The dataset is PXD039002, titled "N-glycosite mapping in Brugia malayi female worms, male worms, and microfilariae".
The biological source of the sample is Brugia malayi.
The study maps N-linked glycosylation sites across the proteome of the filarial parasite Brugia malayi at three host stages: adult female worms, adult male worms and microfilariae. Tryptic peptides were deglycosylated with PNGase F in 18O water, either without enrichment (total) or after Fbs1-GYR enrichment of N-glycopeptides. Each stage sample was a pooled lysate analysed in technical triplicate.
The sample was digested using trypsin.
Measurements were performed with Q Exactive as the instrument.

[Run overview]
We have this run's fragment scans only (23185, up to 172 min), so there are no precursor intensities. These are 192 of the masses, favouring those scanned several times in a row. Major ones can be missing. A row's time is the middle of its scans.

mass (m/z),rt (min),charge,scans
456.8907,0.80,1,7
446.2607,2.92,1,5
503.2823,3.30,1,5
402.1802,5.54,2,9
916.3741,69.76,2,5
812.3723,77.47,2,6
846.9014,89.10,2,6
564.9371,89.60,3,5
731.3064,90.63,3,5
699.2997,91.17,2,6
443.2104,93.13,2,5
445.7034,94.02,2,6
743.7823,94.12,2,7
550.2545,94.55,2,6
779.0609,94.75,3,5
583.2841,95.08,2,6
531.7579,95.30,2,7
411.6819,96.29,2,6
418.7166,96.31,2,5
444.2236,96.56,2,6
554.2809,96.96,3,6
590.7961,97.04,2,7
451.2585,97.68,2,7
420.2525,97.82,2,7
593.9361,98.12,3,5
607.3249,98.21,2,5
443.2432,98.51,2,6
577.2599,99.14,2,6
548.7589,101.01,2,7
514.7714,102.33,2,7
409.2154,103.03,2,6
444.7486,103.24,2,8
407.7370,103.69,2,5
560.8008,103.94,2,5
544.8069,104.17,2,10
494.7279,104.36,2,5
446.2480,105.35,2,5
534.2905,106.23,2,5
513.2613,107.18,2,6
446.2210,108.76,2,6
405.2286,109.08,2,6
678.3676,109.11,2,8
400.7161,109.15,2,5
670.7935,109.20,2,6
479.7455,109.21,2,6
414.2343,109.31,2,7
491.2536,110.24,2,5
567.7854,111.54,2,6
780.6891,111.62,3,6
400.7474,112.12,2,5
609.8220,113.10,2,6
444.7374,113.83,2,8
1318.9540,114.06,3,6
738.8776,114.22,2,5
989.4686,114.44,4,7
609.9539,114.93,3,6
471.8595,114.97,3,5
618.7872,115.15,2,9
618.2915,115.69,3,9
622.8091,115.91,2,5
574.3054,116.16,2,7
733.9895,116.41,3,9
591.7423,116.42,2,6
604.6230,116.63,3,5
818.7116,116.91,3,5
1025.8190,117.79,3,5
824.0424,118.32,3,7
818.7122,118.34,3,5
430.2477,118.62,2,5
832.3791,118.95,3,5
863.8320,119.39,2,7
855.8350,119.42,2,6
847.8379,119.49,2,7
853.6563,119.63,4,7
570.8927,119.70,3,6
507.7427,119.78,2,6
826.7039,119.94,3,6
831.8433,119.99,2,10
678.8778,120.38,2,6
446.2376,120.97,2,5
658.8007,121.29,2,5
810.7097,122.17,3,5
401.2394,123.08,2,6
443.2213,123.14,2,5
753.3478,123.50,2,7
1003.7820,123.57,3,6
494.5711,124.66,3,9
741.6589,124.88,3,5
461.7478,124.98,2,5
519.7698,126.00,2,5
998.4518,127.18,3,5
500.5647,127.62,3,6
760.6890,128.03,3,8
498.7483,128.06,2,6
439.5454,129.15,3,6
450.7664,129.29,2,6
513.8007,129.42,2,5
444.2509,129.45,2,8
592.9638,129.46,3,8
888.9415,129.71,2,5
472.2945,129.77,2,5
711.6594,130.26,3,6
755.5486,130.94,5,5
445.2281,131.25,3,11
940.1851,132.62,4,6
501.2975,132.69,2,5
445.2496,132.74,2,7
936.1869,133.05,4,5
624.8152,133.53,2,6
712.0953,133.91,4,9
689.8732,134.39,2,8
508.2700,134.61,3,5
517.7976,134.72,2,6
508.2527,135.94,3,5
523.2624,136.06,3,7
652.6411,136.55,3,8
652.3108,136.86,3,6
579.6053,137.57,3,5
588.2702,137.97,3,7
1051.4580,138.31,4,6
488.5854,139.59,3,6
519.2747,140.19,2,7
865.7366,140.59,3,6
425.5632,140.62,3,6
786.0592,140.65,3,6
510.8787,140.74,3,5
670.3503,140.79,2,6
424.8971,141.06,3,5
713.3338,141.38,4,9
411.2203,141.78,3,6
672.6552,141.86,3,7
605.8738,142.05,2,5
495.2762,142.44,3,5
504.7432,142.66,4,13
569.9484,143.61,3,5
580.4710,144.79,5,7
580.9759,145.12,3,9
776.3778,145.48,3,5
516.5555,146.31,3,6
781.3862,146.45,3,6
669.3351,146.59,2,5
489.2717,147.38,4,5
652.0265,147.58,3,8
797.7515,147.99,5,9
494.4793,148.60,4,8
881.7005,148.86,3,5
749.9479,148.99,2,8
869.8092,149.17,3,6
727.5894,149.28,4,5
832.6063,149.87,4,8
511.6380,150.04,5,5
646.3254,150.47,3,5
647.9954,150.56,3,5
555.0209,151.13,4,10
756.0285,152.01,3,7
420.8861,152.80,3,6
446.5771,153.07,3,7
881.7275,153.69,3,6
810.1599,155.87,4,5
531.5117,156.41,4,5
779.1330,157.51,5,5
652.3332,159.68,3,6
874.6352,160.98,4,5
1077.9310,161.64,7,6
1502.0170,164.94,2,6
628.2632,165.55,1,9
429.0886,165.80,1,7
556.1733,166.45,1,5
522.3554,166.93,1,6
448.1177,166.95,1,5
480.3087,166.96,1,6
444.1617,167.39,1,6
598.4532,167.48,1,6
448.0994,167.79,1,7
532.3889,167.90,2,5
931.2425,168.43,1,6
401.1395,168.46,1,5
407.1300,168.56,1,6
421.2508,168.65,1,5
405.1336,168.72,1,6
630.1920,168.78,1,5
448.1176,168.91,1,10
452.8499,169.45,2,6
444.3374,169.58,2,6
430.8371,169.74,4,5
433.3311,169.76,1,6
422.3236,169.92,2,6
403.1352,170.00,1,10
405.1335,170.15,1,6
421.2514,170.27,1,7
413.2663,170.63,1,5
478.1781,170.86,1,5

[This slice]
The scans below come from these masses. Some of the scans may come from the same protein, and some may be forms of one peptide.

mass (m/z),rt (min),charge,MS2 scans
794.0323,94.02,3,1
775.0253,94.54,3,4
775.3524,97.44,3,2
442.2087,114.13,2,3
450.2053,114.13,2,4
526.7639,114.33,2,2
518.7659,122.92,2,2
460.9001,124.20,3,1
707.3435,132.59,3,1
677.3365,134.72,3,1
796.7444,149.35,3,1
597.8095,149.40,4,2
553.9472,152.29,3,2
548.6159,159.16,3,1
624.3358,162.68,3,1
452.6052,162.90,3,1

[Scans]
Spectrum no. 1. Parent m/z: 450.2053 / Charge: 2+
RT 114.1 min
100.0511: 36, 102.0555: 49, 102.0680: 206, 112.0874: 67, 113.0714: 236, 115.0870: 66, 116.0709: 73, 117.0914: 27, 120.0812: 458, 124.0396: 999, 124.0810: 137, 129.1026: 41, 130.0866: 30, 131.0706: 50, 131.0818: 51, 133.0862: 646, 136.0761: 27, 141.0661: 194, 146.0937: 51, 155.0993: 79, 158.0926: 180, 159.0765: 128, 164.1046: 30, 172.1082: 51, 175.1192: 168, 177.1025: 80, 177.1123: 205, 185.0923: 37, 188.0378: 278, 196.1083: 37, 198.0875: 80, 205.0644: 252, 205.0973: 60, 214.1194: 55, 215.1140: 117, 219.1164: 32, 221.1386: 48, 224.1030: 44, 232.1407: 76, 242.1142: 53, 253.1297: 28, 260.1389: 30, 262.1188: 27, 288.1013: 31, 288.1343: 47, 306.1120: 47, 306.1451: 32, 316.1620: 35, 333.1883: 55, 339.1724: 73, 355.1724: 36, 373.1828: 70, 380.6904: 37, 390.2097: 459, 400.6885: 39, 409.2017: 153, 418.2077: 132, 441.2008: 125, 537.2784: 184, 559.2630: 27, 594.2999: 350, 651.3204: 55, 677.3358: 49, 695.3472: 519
Ions assigned:
ion	m/z
imm R-NH3	112.0874
imm F	120.0812
TG-CO internal	131.0818
b2-CH4SO	141.0661
y1-NH3	158.0926
TG internal	159.0765
y1	175.1192
GF-CO internal	177.1025
b2	205.0644
GF internal	205.0973
y2-NH3	215.1140
y2	232.1407
b3-CH4SO	242.1142
y5-H2O 2+	260.1389
GFG internal	262.1188
b3-H2O	288.1013
TGF-H2O internal	288.1343
b3	306.1120
TGF internal	306.1451
y3-NH3	316.1620
y3	333.1883
y7-H2O 2+	339.1724
y4-NH3	373.1828
y4	390.2097
parent-CH4SO 2+	418.2077
parent-H2O 2+	441.2008
y5	537.2784
y6	594.2999
y7-H2O	677.3358
y7	695.3472
Best hit: GM[Oxidation]TGFGTGR
Estimated confidence: confident, 99%
From: BMA-UNC-87, isoform b (Bma-unc-87, A0A5S6PJF5)

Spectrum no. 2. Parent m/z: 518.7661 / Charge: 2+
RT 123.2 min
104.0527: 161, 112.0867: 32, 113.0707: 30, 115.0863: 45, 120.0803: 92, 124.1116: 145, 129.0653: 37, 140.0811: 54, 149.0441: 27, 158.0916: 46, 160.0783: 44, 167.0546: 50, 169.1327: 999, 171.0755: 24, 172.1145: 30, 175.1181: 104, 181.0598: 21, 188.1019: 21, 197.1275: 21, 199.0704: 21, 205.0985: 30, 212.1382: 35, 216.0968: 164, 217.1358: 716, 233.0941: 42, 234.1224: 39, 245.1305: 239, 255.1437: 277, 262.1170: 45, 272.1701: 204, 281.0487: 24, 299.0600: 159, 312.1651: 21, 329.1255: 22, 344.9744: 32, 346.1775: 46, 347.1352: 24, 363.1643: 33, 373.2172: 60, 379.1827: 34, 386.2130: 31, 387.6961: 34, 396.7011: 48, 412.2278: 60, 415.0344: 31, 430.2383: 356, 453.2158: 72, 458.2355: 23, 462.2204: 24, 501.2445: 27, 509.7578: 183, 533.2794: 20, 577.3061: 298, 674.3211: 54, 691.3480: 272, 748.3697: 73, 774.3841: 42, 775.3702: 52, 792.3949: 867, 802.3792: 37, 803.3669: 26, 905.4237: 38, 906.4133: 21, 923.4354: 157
Ions assigned:
ion	m/z
imm M	104.0527
imm R-NH3	112.0867
imm F	120.0803
y1-NH3	158.0916
y1	175.1181
TN-CO internal	188.1019
MT-CO internal	205.0985
TN internal	216.0968
a2	217.1358
MT internal	233.0941
NF-CO internal	234.1224
b2	245.1305
y2-NH3	255.1437
NF internal	262.1170
y2	272.1701
MTN-H2O internal	329.1255
b3	346.1775
MTN internal	347.1352
TNF internal	363.1643
y3	373.2172
y7-H2O 2+	387.6961
y7 2+	396.7011
y4-H2O	412.2278
y4	430.2383
y8-H2O 2+	453.2158
y8 2+	462.2204
parent-H2O 2+	509.7578
y5	577.3061
y6-NH3	674.3211
y6	691.3480
y7-H2O	774.3841
y7-NH3	775.3702
y7	792.3949
y8-H2O	905.4237
y8-NH3	906.4133
y8	923.4354
Best hit: LMTNFGTPR
Estimated confidence: confident, 99%
From: BMA-UNC-87, isoform b (Bma-unc-87, A0A5S6PJF5)

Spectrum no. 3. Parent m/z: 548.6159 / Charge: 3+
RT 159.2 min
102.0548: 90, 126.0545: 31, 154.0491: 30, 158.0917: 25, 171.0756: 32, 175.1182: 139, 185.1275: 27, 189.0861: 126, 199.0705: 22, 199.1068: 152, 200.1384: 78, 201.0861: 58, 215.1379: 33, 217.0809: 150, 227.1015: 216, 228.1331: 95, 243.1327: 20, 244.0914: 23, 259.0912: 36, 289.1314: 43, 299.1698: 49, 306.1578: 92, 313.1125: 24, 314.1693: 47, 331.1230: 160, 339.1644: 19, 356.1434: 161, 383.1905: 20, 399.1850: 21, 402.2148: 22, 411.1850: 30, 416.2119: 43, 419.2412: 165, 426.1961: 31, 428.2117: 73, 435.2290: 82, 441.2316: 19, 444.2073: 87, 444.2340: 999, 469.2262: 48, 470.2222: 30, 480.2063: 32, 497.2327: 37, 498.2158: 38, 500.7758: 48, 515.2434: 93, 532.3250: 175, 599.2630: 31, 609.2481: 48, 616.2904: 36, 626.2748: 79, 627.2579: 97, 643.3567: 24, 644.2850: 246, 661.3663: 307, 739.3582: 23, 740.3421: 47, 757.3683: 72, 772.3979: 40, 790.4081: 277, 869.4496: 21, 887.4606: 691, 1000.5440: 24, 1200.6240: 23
Ions assigned:
ion	m/z
imm E	102.0548
y1-NH3	158.0917
y1	175.1182
LA internal	185.1275
a2	189.0861
b2-H2O	199.0705
PE-CO internal	199.1068
NL-CO internal	200.1384
AE internal	201.0861
EI-CO internal	215.1379
b2	217.0809
PE internal	227.1015
NL internal	228.1331
EI internal	243.1327
EN internal	244.0914
EE internal	259.0912
y2-NH3	289.1314
NLA internal	299.1698
y2	306.1578
b3-H2O	313.1125
LAE internal	314.1693
b3	331.1230
PEE internal	356.1434
y3-NH3	402.2148
a4	416.2119
y3	419.2412
b4-H2O	426.1961
ENLA internal	428.2117
y7-H2O 2+	435.2290
b4	444.2073
y7 2+	444.2340
EIPE internal	469.2262
b5-H2O	497.2327
b5-NH3	498.2158
y8 2+	500.7758
b5	515.2434
y4	532.3250
a6	616.2904
b6-H2O	626.2748
b6-NH3	627.2579
y5-H2O	643.3567
b6	644.2850
y5	661.3663
b7-H2O	739.3582
b7-NH3	740.3421
b7	757.3683
y6-H2O	772.3979
y6	790.4081
y7-H2O	869.4496
y7	887.4606
y8	1000.5440
y10	1200.6240
Best hit: SENLAEIPEEILMR
Estimated confidence: confident, 99%
From: BMA-UNC-87, isoform b (Bma-unc-87, A0A5S6PJF5)

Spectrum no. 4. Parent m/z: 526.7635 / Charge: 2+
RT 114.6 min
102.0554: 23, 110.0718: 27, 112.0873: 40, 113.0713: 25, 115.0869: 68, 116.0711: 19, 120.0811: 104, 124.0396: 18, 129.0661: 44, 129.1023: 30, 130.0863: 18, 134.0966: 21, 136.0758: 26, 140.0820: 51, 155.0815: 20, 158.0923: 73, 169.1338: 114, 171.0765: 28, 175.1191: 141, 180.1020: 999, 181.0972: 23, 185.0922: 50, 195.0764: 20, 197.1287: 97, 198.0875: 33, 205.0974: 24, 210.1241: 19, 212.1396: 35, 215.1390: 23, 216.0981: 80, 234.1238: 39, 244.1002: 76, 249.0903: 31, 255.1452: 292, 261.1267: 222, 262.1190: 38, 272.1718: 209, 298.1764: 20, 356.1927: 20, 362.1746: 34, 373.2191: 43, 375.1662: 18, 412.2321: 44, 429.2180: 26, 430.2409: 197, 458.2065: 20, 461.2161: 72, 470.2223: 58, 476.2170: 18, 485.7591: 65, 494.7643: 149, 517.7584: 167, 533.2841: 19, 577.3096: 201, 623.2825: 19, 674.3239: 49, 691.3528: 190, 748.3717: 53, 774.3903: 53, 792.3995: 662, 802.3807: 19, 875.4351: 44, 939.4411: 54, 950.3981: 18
Against scan 2, the neutral mass is about 15.99 Da heavier. Shared peaks include scan 2's y1, y2, y3, y4, y5, y6 and y7. Moved by the same mass, divided by the ion's charge: that scan's b2 to 261.1267, b3 to 362.1746, y8 to 939.4411, y8 2+ to 470.2223.
Ions assigned:
ion	m/z
imm R-NH3	112.0873
imm F	120.0811
y1-NH3	158.0923
y1	175.1191
b2-CH4SO	197.1287
TN-H2O internal	198.0875
FG internal	205.0974
TN internal	216.0981
NF-CO internal	234.1238
M[Oxidation]T internal	249.0903
y2-NH3	255.1452
b2	261.1267
NF internal	262.1190
y2	272.1718
b3-CH4SO	298.1764
y3-NH3	356.1927
b3	362.1746
y3	373.2191
y4-H2O	412.2321
y4	430.2409
b4-H2O	458.2065
y8-H2O 2+	461.2161
y8 2+	470.2223
b4	476.2170
parent-CH4SO 2+	494.7643
parent-H2O 2+	517.7584
y5	577.3096
b5	623.2825
y6-NH3	674.3239
y6	691.3528
y7-H2O	774.3903
y7	792.3995
y8-CH4SO	875.4351
y8	939.4411
Best hit: LM[Oxidation]TNFGTPR
Estimated confidence: confident, 99%
From: BMA-UNC-87, isoform b (Bma-unc-87, A0A5S6PJF5)

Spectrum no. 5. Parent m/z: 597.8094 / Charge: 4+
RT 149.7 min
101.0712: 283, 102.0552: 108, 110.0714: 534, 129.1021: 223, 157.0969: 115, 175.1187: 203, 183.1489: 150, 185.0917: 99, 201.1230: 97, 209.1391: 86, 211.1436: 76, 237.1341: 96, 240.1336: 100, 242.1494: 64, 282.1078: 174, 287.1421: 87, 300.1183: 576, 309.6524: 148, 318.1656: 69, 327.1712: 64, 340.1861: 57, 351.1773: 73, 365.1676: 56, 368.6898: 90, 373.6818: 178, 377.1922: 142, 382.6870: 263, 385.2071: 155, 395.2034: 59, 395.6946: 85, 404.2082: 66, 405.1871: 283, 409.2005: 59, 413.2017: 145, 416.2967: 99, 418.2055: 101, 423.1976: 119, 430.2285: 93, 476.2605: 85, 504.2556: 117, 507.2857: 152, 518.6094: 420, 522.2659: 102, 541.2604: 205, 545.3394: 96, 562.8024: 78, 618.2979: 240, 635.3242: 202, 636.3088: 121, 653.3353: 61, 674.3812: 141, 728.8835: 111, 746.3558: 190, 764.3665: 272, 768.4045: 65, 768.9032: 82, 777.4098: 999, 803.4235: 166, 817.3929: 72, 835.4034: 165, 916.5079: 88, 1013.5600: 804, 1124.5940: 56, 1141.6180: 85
Ions assigned:
ion	m/z
imm Q	101.0712
a1	102.0552
imm H	110.0714
GV-CO internal	129.1021
GV internal	157.0969
y1	175.1187
PL-CO internal	183.1489
PS internal	185.0917
VH-CO internal	209.1391
PL internal	211.1436
VH internal	237.1341
LQ internal	242.1494
PSD-H2O internal	282.1078
PSD internal	300.1183
b6-H2O 2+	309.6524
PLE internal	340.1861
HVN internal	351.1773
b7-H2O 2+	373.6818
b7 2+	382.6870
a4	395.2034
b4-H2O	405.1871
b8-H2O 2+	409.2005
PSDL internal	413.2017
y3	416.2967
b8 2+	418.2055
b4	423.1976
b5-H2O	504.2556
y8 2+	507.2857
y13 3+	518.6094
b5	522.2659
PSDLQ internal	541.2604
y4	545.3394
y9-NH3 2+	562.8024
b6-H2O	618.2979
b6	636.3088
y5	674.3812
y12 2+	728.8835
b7-H2O	746.3558
b7	764.3665
y13-H2O 2+	768.4045
y13-NH3 2+	768.9032
y13 2+	777.4098
y6	803.4235
b8-H2O	817.3929
b8	835.4034
y7	916.5079
y8	1013.5600
y9-NH3	1124.5940
y9	1141.6180
Best hit: EGVHVNQAPSDLQPLEEEKIR
Estimated confidence: confident, 99%
From: BMA-UNC-87, isoform b (Bma-unc-87, A0A5S6PJF5)

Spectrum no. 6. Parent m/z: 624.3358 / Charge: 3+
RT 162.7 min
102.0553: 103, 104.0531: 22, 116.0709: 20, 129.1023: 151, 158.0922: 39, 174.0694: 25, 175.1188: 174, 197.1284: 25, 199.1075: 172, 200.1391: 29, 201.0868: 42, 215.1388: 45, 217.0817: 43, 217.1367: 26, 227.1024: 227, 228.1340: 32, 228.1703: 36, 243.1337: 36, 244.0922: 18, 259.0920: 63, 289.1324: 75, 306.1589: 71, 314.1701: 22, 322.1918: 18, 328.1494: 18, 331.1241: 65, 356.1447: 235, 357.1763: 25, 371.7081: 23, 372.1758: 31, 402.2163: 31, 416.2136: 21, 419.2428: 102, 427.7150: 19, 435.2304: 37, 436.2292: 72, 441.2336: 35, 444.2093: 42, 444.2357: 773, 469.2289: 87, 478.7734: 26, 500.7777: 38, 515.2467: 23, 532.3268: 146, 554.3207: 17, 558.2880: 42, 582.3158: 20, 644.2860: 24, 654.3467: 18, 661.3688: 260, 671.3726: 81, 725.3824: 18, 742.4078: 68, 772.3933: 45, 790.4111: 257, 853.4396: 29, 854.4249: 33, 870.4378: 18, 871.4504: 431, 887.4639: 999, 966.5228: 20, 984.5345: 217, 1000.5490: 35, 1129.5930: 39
Relative to scan 3, this peptide measures about 227.16 Da heavier. The peaks in common include that scan's y3, y4, y5, y6, y7, y7 2+, y8 and y8 2+. Shifted by that mass: scan 3's b3 to 558.2880 (b5 here), b4 to 671.3726 (b6 here), b5 to 742.4078 (b7 here), b6 to 871.4504 (b8 here), b7 to 984.5345 (b9 here).
Ions assigned:
ion	m/z
imm E	102.0553
imm M	104.0531
y1-NH3	158.0922
y1	175.1188
PE-CO internal	199.1075
NL-CO internal	200.1391
AE internal	201.0868
EI-CO internal	215.1388
SE internal	217.0817
PE internal	227.1024
NL internal	228.1340
b2	228.1703
EI internal	243.1337
EN internal	244.0922
EE internal	259.0920
y2-NH3	289.1324
y2	306.1589
LAE internal	314.1701
SEN internal	331.1241
PEE internal	356.1447
ENL internal	357.1763
b7 2+	371.7081
EEI internal	372.1758
y3-NH3	402.2163
y3	419.2428
b8-NH3 2+	427.7150
y7-H2O 2+	435.2304
b8 2+	436.2292
SENL internal	444.2093
y7 2+	444.2357
EIPE internal	469.2289
y8 2+	500.7777
y4	532.3268
b5	558.2880
PEEIL internal	582.3158
b6-NH3	654.3467
y5	661.3688
b6	671.3726
b7-NH3	725.3824
b7	742.4078
y6	790.4111
b8-H2O	853.4396
b8-NH3	854.4249
y7-NH3	870.4378
b8	871.4504
y7	887.4639
b9-H2O	966.5228
b9	984.5345
y8	1000.5490
y9	1129.5930
Best hit: VKSENLAEIPEEILMR
Estimated confidence: probable, 95%
From: BMA-UNC-87, isoform b (Bma-unc-87, A0A5S6PJF5)

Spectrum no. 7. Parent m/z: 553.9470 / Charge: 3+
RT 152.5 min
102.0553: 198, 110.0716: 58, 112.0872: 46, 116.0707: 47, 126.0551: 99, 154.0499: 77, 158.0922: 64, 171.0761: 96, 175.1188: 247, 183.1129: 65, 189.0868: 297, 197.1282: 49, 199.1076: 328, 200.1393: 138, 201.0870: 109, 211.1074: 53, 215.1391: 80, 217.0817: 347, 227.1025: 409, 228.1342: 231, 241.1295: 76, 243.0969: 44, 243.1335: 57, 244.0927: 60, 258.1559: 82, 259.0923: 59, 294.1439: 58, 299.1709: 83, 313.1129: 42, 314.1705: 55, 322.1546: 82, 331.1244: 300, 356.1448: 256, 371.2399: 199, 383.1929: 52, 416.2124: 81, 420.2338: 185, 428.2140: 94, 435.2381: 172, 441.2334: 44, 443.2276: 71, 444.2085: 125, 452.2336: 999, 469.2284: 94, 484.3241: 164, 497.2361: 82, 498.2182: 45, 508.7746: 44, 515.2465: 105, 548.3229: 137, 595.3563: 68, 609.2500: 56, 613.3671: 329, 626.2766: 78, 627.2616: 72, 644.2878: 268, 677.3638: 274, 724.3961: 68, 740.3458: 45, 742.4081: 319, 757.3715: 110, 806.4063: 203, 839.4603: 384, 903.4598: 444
Compared with scan 3, the neutral mass is about 15.99 Da heavier. Shared peaks include that scan's b2, b3, b4, b5, b6, b7 and y1. Shifted by that mass: scan 3's y2 to 322.1546, y3 to 435.2381, y4 to 548.3229, y5 to 677.3638, y6 to 806.4063.
Ions assigned:
ion	m/z
imm E	102.0553
imm R-NH3	112.0872
y1-NH3	158.0922
y1	175.1188
a2	189.0868
PE-CO internal	199.1076
NL-CO internal	200.1393
AE internal	201.0870
EI-CO internal	215.1391
b2	217.0817
PE internal	227.1025
NL internal	228.1342
EI internal	243.1335
EN internal	244.0927
y2-CH4SO	258.1559
EE internal	259.0923
NLA internal	299.1709
b3-H2O	313.1129
LAE internal	314.1705
y2	322.1546
b3	331.1244
PEE internal	356.1448
y3-CH4SO	371.2399
a4	416.2124
y7-CH4SO 2+	420.2338
ENLA internal	428.2140
y3	435.2381
y7-H2O 2+	443.2276
b4	444.2085
y7 2+	452.2336
EIPE internal	469.2284
y4-CH4SO	484.3241
b5-H2O	497.2361
b5-NH3	498.2182
y8 2+	508.7746
b5	515.2465
y4	548.3229
y5-CH4SO	613.3671
b6-H2O	626.2766
b6-NH3	627.2616
b6	644.2878
y5	677.3638
b7-NH3	740.3458
y6-CH4SO	742.4081
b7	757.3715
y6	806.4063
y7-CH4SO	839.4603
y7	903.4598
Best hit: SENLAEIPEEILM[Oxidation]R
Estimated confidence: confident, 99%
From: BMA-UNC-87, isoform b (Bma-unc-87, A0A5S6PJF5)

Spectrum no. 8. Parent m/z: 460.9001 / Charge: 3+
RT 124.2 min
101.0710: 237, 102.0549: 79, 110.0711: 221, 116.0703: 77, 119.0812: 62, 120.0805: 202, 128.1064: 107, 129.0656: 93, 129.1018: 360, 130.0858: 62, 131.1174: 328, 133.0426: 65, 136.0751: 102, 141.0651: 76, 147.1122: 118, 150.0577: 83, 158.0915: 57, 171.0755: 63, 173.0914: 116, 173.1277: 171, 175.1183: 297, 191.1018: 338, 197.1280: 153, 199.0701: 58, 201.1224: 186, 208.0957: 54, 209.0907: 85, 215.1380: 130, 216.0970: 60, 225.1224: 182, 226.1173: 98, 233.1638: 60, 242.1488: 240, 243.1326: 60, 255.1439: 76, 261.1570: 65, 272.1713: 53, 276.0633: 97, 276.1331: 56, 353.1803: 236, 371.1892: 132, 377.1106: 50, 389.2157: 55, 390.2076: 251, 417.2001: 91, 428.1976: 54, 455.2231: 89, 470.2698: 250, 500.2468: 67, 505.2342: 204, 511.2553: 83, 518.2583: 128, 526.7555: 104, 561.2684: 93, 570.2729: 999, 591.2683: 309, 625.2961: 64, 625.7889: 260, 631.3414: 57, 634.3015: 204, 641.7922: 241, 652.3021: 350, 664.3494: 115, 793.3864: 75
Ions assigned:
ion	m/z
imm Q	101.0710
imm F	120.0805
y1-NH3	158.0915
y1	175.1183
b2-NH3	225.1224
b2	242.1488
y3	390.2076
parent-NH3 3+	455.2231
y4	505.2342
y9 2+	526.7555
y10-H2O 2+	561.2684
y10 2+	570.2729
y11-H2O 2+	625.2961
y11-NH3 2+	625.7889
y11 2+	634.3015
y5	652.3021
Best hit: LQSGTNKFDSQR
Estimated confidence: confident, 99%
From: BMA-UNC-87, isoform b (Bma-unc-87, A0A5S6PJF5)

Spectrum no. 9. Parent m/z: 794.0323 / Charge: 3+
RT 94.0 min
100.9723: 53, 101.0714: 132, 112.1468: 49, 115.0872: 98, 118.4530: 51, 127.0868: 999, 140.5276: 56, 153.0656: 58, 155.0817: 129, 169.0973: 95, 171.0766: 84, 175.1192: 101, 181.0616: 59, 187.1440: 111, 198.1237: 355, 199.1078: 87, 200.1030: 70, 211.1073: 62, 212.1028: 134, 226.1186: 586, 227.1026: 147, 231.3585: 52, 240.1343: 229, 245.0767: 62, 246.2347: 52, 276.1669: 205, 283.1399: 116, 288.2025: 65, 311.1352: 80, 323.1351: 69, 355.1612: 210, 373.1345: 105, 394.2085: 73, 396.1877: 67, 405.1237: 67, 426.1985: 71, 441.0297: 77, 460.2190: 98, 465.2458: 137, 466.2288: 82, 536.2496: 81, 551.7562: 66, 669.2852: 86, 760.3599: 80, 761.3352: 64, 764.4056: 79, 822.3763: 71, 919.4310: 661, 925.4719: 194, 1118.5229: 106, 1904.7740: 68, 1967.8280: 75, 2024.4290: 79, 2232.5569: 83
Ions assigned:
ion	m/z
imm Q	101.0714
a1	127.0868
b1	155.0817
AP internal	169.0973
y1	175.1192
a2	198.1237
PE-CO internal	199.1078
QA internal	200.1030
PN internal	212.1028
b2	226.1186
PE internal	227.1026
APA internal	240.1343
DE internal	245.0767
y2	276.1669
PNA internal	283.1399
PEQ internal	355.1612
QDE internal	373.1345
b4	394.2085
APEQ internal	426.1985
y8 2+	460.2190
b5	465.2458
PAAPE internal	466.2288
y4	536.2496
PEQAQD internal	669.2852
y7	822.3763
y8	919.4310
y10	1118.5229
Best hit: [Carbamidomethyl]-PAPAAPEQAQDEAQPNATMETR
Estimated confidence: possible, 40%
Other candidates: none of these [possible, 60%]
From: BMA-UNC-87, isoform b (Bma-unc-87, A0A5S6PJF5), if the peptide is right

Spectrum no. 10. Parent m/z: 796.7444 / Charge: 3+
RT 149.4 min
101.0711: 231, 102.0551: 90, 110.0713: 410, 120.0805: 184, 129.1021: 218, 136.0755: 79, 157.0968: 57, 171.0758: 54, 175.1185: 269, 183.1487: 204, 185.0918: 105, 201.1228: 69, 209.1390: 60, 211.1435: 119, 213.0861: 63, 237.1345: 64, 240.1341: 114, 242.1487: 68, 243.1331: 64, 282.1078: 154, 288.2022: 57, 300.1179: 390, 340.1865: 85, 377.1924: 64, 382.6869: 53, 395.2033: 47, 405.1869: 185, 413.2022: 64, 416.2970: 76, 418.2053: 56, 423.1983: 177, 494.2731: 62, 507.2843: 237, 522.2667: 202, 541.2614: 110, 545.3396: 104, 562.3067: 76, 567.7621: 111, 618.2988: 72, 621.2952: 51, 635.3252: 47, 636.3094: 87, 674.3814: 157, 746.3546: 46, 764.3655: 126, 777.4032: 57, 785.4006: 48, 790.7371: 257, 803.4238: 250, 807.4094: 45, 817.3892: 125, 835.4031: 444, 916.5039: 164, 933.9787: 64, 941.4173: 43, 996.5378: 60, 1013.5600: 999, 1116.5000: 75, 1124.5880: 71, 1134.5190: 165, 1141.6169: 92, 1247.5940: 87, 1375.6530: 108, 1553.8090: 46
The same neutral mass as scan 5, in a different charge state and at about the same time. The peaks in common include that scan's y4, y5, y6, y7, y8, y8 2+, y9 and y13 2+.
Ions assigned:
ion	m/z
imm Q	101.0711
a1	102.0551
imm H	110.0713
GV-CO internal	129.1021
GV internal	157.0968
y1	175.1185
PL-CO internal	183.1487
PS internal	185.0918
VH-CO internal	209.1390
PL internal	211.1435
VH internal	237.1345
LQ internal	242.1487
LE internal	243.1331
PSD-H2O internal	282.1078
y2	288.2022
PSD internal	300.1179
PLE internal	340.1865
b7 2+	382.6869
a4	395.2033
b4-H2O	405.1869
PSDL internal	413.2022
y3	416.2970
b8 2+	418.2053
b4	423.1983
a5	494.2731
y8 2+	507.2843
b5	522.2667
PSDLQ internal	541.2614
y4	545.3396
y9-H2O 2+	562.3067
b11 2+	567.7621
b6-H2O	618.2988
b6	636.3094
y5	674.3814
b7-H2O	746.3546
b7	764.3655
y13 2+	777.4032
parent-H2O 3+	790.7371
y6	803.4238
a8	807.4094
b8-H2O	817.3892
b8	835.4031
y7	916.5039
y16 2+	933.9787
y8-NH3	996.5378
y8	1013.5600
b11-H2O	1116.5000
y9-NH3	1124.5880
b11	1134.5190
y9	1141.6169
b12	1247.5940
b13	1375.6530
y13	1553.8090
Best hit: EGVHVNQAPSDLQPLEEEKIR
Estimated confidence: confident, 99%
From: BMA-UNC-87, isoform b (Bma-unc-87, A0A5S6PJF5)

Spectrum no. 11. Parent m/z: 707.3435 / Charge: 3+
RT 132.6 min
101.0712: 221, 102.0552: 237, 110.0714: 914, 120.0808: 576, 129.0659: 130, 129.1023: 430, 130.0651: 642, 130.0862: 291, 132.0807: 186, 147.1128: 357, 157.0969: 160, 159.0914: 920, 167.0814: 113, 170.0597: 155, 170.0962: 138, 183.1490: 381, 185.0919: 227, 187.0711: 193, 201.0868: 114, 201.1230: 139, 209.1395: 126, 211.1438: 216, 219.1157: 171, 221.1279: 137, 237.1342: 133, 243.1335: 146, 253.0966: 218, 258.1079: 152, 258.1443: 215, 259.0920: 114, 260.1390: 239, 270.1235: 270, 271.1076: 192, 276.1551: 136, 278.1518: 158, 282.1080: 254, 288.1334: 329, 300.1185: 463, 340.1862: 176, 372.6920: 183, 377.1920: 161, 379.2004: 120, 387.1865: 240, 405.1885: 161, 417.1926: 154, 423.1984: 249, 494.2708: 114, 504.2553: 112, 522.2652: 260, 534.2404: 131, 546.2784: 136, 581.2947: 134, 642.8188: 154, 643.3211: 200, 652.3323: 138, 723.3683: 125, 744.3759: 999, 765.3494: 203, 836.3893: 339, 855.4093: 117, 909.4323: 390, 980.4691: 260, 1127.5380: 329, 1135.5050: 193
Ions assigned:
ion	m/z
imm Q	101.0712
a1	102.0552
imm H	110.0714
y1-H2O	129.1023
y1-NH3	130.0862
y1	147.1128
b2	187.0711
a3	258.1443
y2	276.1551
PSD-H2O internal	282.1080
PSD internal	300.1185
PLE internal	340.1862
y6 2+	372.6920
y3-H2O	387.1865
b4-H2O	405.1885
b4	423.1984
a5	494.2708
b5-H2O	504.2553
b5	522.2652
y4	534.2404
y11 2+	642.8188
y11 2+ isotope	643.3211
y6	744.3759
b7	765.3494
b8	836.3893
y7-NH3	855.4093
y16-NH3 2+	909.4323
b11	1135.5050
Best hit: EGVHVN[Deamidated]QAPSDLQPLEEEK
Estimated confidence: likely, 80%
Other candidates: EGVHVNQ[Deamidated]APSDLQPLEEEK [unlikely, 20%]
From: BMA-UNC-87, isoform b (Bma-unc-87, A0A5S6PJF5)

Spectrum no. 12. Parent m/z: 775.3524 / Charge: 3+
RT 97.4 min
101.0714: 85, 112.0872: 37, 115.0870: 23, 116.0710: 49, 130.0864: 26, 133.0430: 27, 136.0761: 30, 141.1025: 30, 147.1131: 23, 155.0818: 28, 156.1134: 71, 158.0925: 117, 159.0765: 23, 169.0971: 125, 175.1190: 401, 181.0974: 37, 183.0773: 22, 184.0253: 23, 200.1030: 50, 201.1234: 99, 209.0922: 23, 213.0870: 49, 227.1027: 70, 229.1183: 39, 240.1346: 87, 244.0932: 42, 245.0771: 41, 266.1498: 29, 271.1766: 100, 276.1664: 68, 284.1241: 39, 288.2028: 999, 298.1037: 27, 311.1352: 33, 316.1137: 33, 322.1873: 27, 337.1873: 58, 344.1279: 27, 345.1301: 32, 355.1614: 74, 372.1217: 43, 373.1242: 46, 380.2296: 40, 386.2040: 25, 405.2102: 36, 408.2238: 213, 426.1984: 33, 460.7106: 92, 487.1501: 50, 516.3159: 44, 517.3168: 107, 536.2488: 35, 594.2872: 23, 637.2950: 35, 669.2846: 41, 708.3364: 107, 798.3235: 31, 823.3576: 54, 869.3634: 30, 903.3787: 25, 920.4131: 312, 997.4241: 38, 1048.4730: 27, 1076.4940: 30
Ions assigned:
ion	m/z
imm Q	101.0714
imm R-NH3	112.0872
a2	141.1025
y1-NH3	158.0925
b2	169.0971
y1	175.1190
APA internal	240.1346
b3	266.1498
y2	276.1664
PN[Deamidated]A internal	284.1241
DEA-H2O internal	298.1037
DEA internal	316.1137
b4	337.1873
PEQ internal	355.1614
a5	380.2296
y3	405.2102
b5	408.2238
APEQ internal	426.1984
y8 2+	460.7106
y4	536.2488
PAAPEQ internal	594.2872
y5	637.2950
PEQAQD internal	669.2846
y6	708.3364
y7	823.3576
y8-NH3	903.3787
y8	920.4131
y9	1048.4730
b11	1076.4940
Best hit: PAPAAPEQAQDEAQPN[Deamidated]ATMETR
Estimated confidence: confident, 99%
From: BMA-UNC-87, isoform b (Bma-unc-87, A0A5S6PJF5)

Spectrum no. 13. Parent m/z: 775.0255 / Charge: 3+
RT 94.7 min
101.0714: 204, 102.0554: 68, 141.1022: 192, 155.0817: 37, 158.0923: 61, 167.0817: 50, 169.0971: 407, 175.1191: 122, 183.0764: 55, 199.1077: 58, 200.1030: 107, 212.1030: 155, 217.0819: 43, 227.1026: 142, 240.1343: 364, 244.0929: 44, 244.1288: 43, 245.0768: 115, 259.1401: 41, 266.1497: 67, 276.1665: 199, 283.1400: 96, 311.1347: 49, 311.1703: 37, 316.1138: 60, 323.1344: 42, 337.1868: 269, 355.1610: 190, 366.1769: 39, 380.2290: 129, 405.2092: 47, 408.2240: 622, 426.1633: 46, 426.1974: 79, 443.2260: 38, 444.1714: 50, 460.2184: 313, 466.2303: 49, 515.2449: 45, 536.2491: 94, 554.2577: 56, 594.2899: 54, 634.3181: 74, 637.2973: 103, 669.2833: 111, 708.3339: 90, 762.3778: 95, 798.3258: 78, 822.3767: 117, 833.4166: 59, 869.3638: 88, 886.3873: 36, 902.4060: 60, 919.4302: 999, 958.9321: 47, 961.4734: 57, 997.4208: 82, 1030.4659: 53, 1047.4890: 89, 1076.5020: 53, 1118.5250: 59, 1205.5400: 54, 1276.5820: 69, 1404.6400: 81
Compared with scan 12, the neutral mass is about 0.98 Da lighter. Shared peaks include that scan's b5, b11, y1, y2, y3, y4, y5 and y6. Moved by the same mass, divided by the ion's charge: that scan's y7 to 822.3767, y8 to 919.4302, y8 2+ to 460.2184, y9 to 1047.4890.
Ions assigned:
ion	m/z
imm Q	101.0714
imm E	102.0554
a2	141.1022
y1-NH3	158.0923
b2	169.0971
y1	175.1191
PE-CO internal	199.1077
QA internal	200.1030
PN internal	212.1030
DE-CO internal	217.0819
PE internal	227.1026
APA internal	240.1343
QD internal	244.0929
DE internal	245.0768
y2-NH3	259.1401
b3	266.1497
y2	276.1665
PNA internal	283.1400
APAA internal	311.1703
DEA internal	316.1138
b4	337.1868
PEQ internal	355.1610
a5	380.2290
y3	405.2092
b5	408.2240
APEQ internal	426.1974
AQDE internal	444.1714
y8 2+	460.2184
PAAPE internal	466.2303
y9-H2O 2+	515.2449
y4	536.2491
PEQAQ internal	554.2577
PAAPEQ internal	594.2899
b7	634.3181
y5	637.2973
PEQAQD internal	669.2833
y6	708.3339
b8	762.3778
y7	822.3767
b9	833.4166
y8-NH3	902.4060
y8	919.4302
b10	961.4734
y9-NH3	1030.4659
y9	1047.4890
b11	1076.5020
y10	1118.5250
b12	1205.5400
b13	1276.5820
b14	1404.6400
Best hit: PAPAAPEQAQDEAQPNATMETR
Estimated confidence: confident, 99%
From: BMA-UNC-87, isoform b (Bma-unc-87, A0A5S6PJF5)

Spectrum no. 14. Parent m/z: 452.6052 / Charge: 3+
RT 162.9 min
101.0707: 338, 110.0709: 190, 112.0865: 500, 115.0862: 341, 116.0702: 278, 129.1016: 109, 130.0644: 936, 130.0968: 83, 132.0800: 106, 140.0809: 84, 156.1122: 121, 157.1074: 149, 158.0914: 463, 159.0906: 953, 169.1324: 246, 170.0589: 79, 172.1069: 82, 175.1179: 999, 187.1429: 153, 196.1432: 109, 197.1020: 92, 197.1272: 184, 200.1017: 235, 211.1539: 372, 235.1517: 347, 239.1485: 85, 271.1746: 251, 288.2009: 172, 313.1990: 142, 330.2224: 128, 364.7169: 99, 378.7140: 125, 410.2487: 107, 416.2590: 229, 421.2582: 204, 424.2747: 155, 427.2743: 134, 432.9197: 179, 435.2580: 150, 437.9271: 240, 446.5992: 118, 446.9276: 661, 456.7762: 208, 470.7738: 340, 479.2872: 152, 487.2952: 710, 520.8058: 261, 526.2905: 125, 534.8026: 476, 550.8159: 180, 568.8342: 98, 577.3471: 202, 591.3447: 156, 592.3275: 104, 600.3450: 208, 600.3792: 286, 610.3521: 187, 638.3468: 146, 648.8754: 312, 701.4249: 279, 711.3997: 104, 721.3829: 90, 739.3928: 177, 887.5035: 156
Ions assigned:
ion	m/z
imm Q	101.0707
imm R-NH3	112.0865
y1-H2O	157.1074
y1-NH3	158.0914
imm W	159.0906
AQ-CO internal	172.1069
y1	175.1179
AQ internal	200.1017
b4 2+	235.1517
b2-NH3	239.1485
y2-NH3	271.1746
y2	288.2009
b3	313.1990
b6 2+	378.7140
y3	416.2590
b7 2+	435.2580
parent-H2O 3+	446.5992
parent-NH3 3+	446.9276
b8 2+	470.7738
y4	487.2952
b9-NH3 2+	526.2905
b9 2+	534.8026
y9 2+	550.8159
b10 2+	591.3447
y10 2+	600.3450
y5	600.3792
b5-NH3	638.3468
y6	701.4249
b6-NH3	739.3928
y7	887.5035
Best hit: RVGRWTLAQLR
Estimated confidence: confident, 99%
From: BMA-UNC-87, isoform b (Bma-unc-87, A0A5S6PJF5)

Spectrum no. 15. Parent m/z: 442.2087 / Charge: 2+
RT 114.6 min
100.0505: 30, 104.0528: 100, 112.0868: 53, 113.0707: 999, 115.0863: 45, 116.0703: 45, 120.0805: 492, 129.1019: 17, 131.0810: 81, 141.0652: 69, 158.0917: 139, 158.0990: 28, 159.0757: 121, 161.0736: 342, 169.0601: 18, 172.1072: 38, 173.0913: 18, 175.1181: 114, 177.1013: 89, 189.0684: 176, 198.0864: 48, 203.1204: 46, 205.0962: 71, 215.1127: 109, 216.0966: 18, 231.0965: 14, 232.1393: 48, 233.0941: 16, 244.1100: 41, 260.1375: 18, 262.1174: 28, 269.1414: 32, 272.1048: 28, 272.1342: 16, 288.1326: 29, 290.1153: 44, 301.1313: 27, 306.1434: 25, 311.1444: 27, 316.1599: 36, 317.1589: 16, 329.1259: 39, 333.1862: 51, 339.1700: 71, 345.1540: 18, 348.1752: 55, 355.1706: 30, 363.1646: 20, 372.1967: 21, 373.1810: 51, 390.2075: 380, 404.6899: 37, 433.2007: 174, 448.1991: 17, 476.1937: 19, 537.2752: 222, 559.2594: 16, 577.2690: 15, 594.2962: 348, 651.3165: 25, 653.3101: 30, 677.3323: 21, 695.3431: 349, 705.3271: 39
Compared with scan 1, the neutral mass is about 15.99 Da lighter. Recurring here: scan 1's y1, y2, y3, y4, y5, y6 and y7. Shifted by that mass: that scan's b2 to 189.0684, b3 to 290.1153.
Ions assigned:
ion	m/z
imm M	104.0528
imm R-NH3	112.0868
imm F	120.0805
TG-CO internal	131.0810
TG-H2O internal	141.0652
y1-NH3	158.0917
TG internal	159.0757
a2	161.0736
y1	175.1181
GF-CO internal	177.1013
b2	189.0684
GTG-H2O internal	198.0864
GF internal	205.0962
y2-NH3	215.1127
GTG internal	216.0966
y2	232.1393
MT internal	233.0941
y5-H2O 2+	260.1375
a3	262.1174
y5 2+	269.1414
b3-H2O	272.1048
TGF-H2O internal	288.1326
b3	290.1153
TGF internal	306.1434
y3-NH3	316.1599
b4-H2O	329.1259
y3	333.1862
y7-H2O 2+	339.1700
y7 2+	348.1752
TGFG internal	363.1646
y4-H2O	372.1967
y4-NH3	373.1810
y4	390.2075
y8-H2O 2+	404.6899
parent-H2O 2+	433.2007
b5-H2O	476.1937
y5	537.2752
y6-NH3	577.2690
y6	594.2962
y7-H2O	677.3323
y7	695.3431
Best hit: GMTGFGTGR
Estimated confidence: confident, 99%
From: BMA-UNC-87, isoform b (Bma-unc-87, A0A5S6PJF5)

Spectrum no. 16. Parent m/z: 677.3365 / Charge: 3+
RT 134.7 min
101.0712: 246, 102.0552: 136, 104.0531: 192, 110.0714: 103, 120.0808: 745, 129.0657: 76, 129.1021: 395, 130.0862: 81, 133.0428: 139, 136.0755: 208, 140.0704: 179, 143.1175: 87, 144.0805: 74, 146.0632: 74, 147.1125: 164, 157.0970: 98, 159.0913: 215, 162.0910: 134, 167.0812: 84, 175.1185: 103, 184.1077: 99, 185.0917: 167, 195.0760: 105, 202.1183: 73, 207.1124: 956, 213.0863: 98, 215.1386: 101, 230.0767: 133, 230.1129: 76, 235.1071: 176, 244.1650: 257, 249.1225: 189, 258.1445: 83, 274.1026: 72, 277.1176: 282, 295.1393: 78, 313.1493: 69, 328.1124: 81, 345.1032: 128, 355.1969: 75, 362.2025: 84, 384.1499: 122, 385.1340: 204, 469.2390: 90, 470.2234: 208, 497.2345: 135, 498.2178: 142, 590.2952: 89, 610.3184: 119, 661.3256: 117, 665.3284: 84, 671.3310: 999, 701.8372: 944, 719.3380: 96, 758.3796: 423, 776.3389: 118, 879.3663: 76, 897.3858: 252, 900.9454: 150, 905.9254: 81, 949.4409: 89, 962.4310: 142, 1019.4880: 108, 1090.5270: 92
Ions assigned:
ion	m/z
a1	101.0712
y1-H2O	129.1021
y1-NH3	130.0862
y1	147.1125
imm W	159.0913
a2	202.1183
b2-NH3	213.0863
b2	230.1129
y2-NH3	258.1445
TDG internal	274.1026
PSQ-H2O internal	295.1393
PSQ internal	313.1493
b3-NH3	328.1124
y3	362.2025
b4-H2O	384.1499
b4-NH3	385.1340
b5-H2O	497.2345
b5-NH3	498.2178
b6-H2O	610.3184
parent-H2O 3+	671.3310
y13 2+	701.8372
y14 2+	758.3796
y17 2+	900.9454
y9	1019.4880
y10	1090.5270
Best hit: QTDGIIPSQAGWNKGDSQK
Estimated confidence: probable, 90%
From: BMA-UNC-87, isoform b (Bma-unc-87, A0A5S6PJF5)

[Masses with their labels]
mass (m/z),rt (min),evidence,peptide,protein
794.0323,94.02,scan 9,[Carbamidomethyl]-PAPAAPEQAQDEAQPNATMETR (only a guess),"Bma-unc-87, if the peptide is right"
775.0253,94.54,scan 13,PAPAAPEQAQDEAQPNATMETR,Bma-unc-87
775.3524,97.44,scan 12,PAPAAPEQAQDEAQPN[Deamidated]ATMETR,Bma-unc-87
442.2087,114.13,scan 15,GMTGFGTGR,Bma-unc-87
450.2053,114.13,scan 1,GM[Oxidation]TGFGTGR,Bma-unc-87
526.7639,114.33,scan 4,LM[Oxidation]TNFGTPR,Bma-unc-87
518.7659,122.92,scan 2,LMTNFGTPR,Bma-unc-87
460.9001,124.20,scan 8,LQSGTNKFDSQR,Bma-unc-87
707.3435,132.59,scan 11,EGVHVN[Deamidated]QAPSDLQPLEEEK (site uncertain),Bma-unc-87
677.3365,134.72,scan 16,QTDGIIPSQAGWNKGDSQK,Bma-unc-87
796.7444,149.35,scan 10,EGVHVNQAPSDLQPLEEEKIR,Bma-unc-87
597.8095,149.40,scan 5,EGVHVNQAPSDLQPLEEEKIR,Bma-unc-87
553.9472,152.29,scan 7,SENLAEIPEEILM[Oxidation]R,Bma-unc-87
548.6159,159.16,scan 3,SENLAEIPEEILMR,Bma-unc-87
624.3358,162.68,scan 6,VKSENLAEIPEEILMR,Bma-unc-87
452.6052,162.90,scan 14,RVGRWTLAQLR,Bma-unc-87

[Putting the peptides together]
- Scans 1, 2, 3, 4, 5, 6, 7, 8, 10, 11, 12, 13, 14, 15 and 16: 10 peptides of BMA-UNC-87, isoform b (Bma-unc-87, A0A5S6PJF5). These scans cover residues 2-23, 32-70, 76-91, 98-118 and 123-143 of its 376 residues. Scan 9 may belong here too.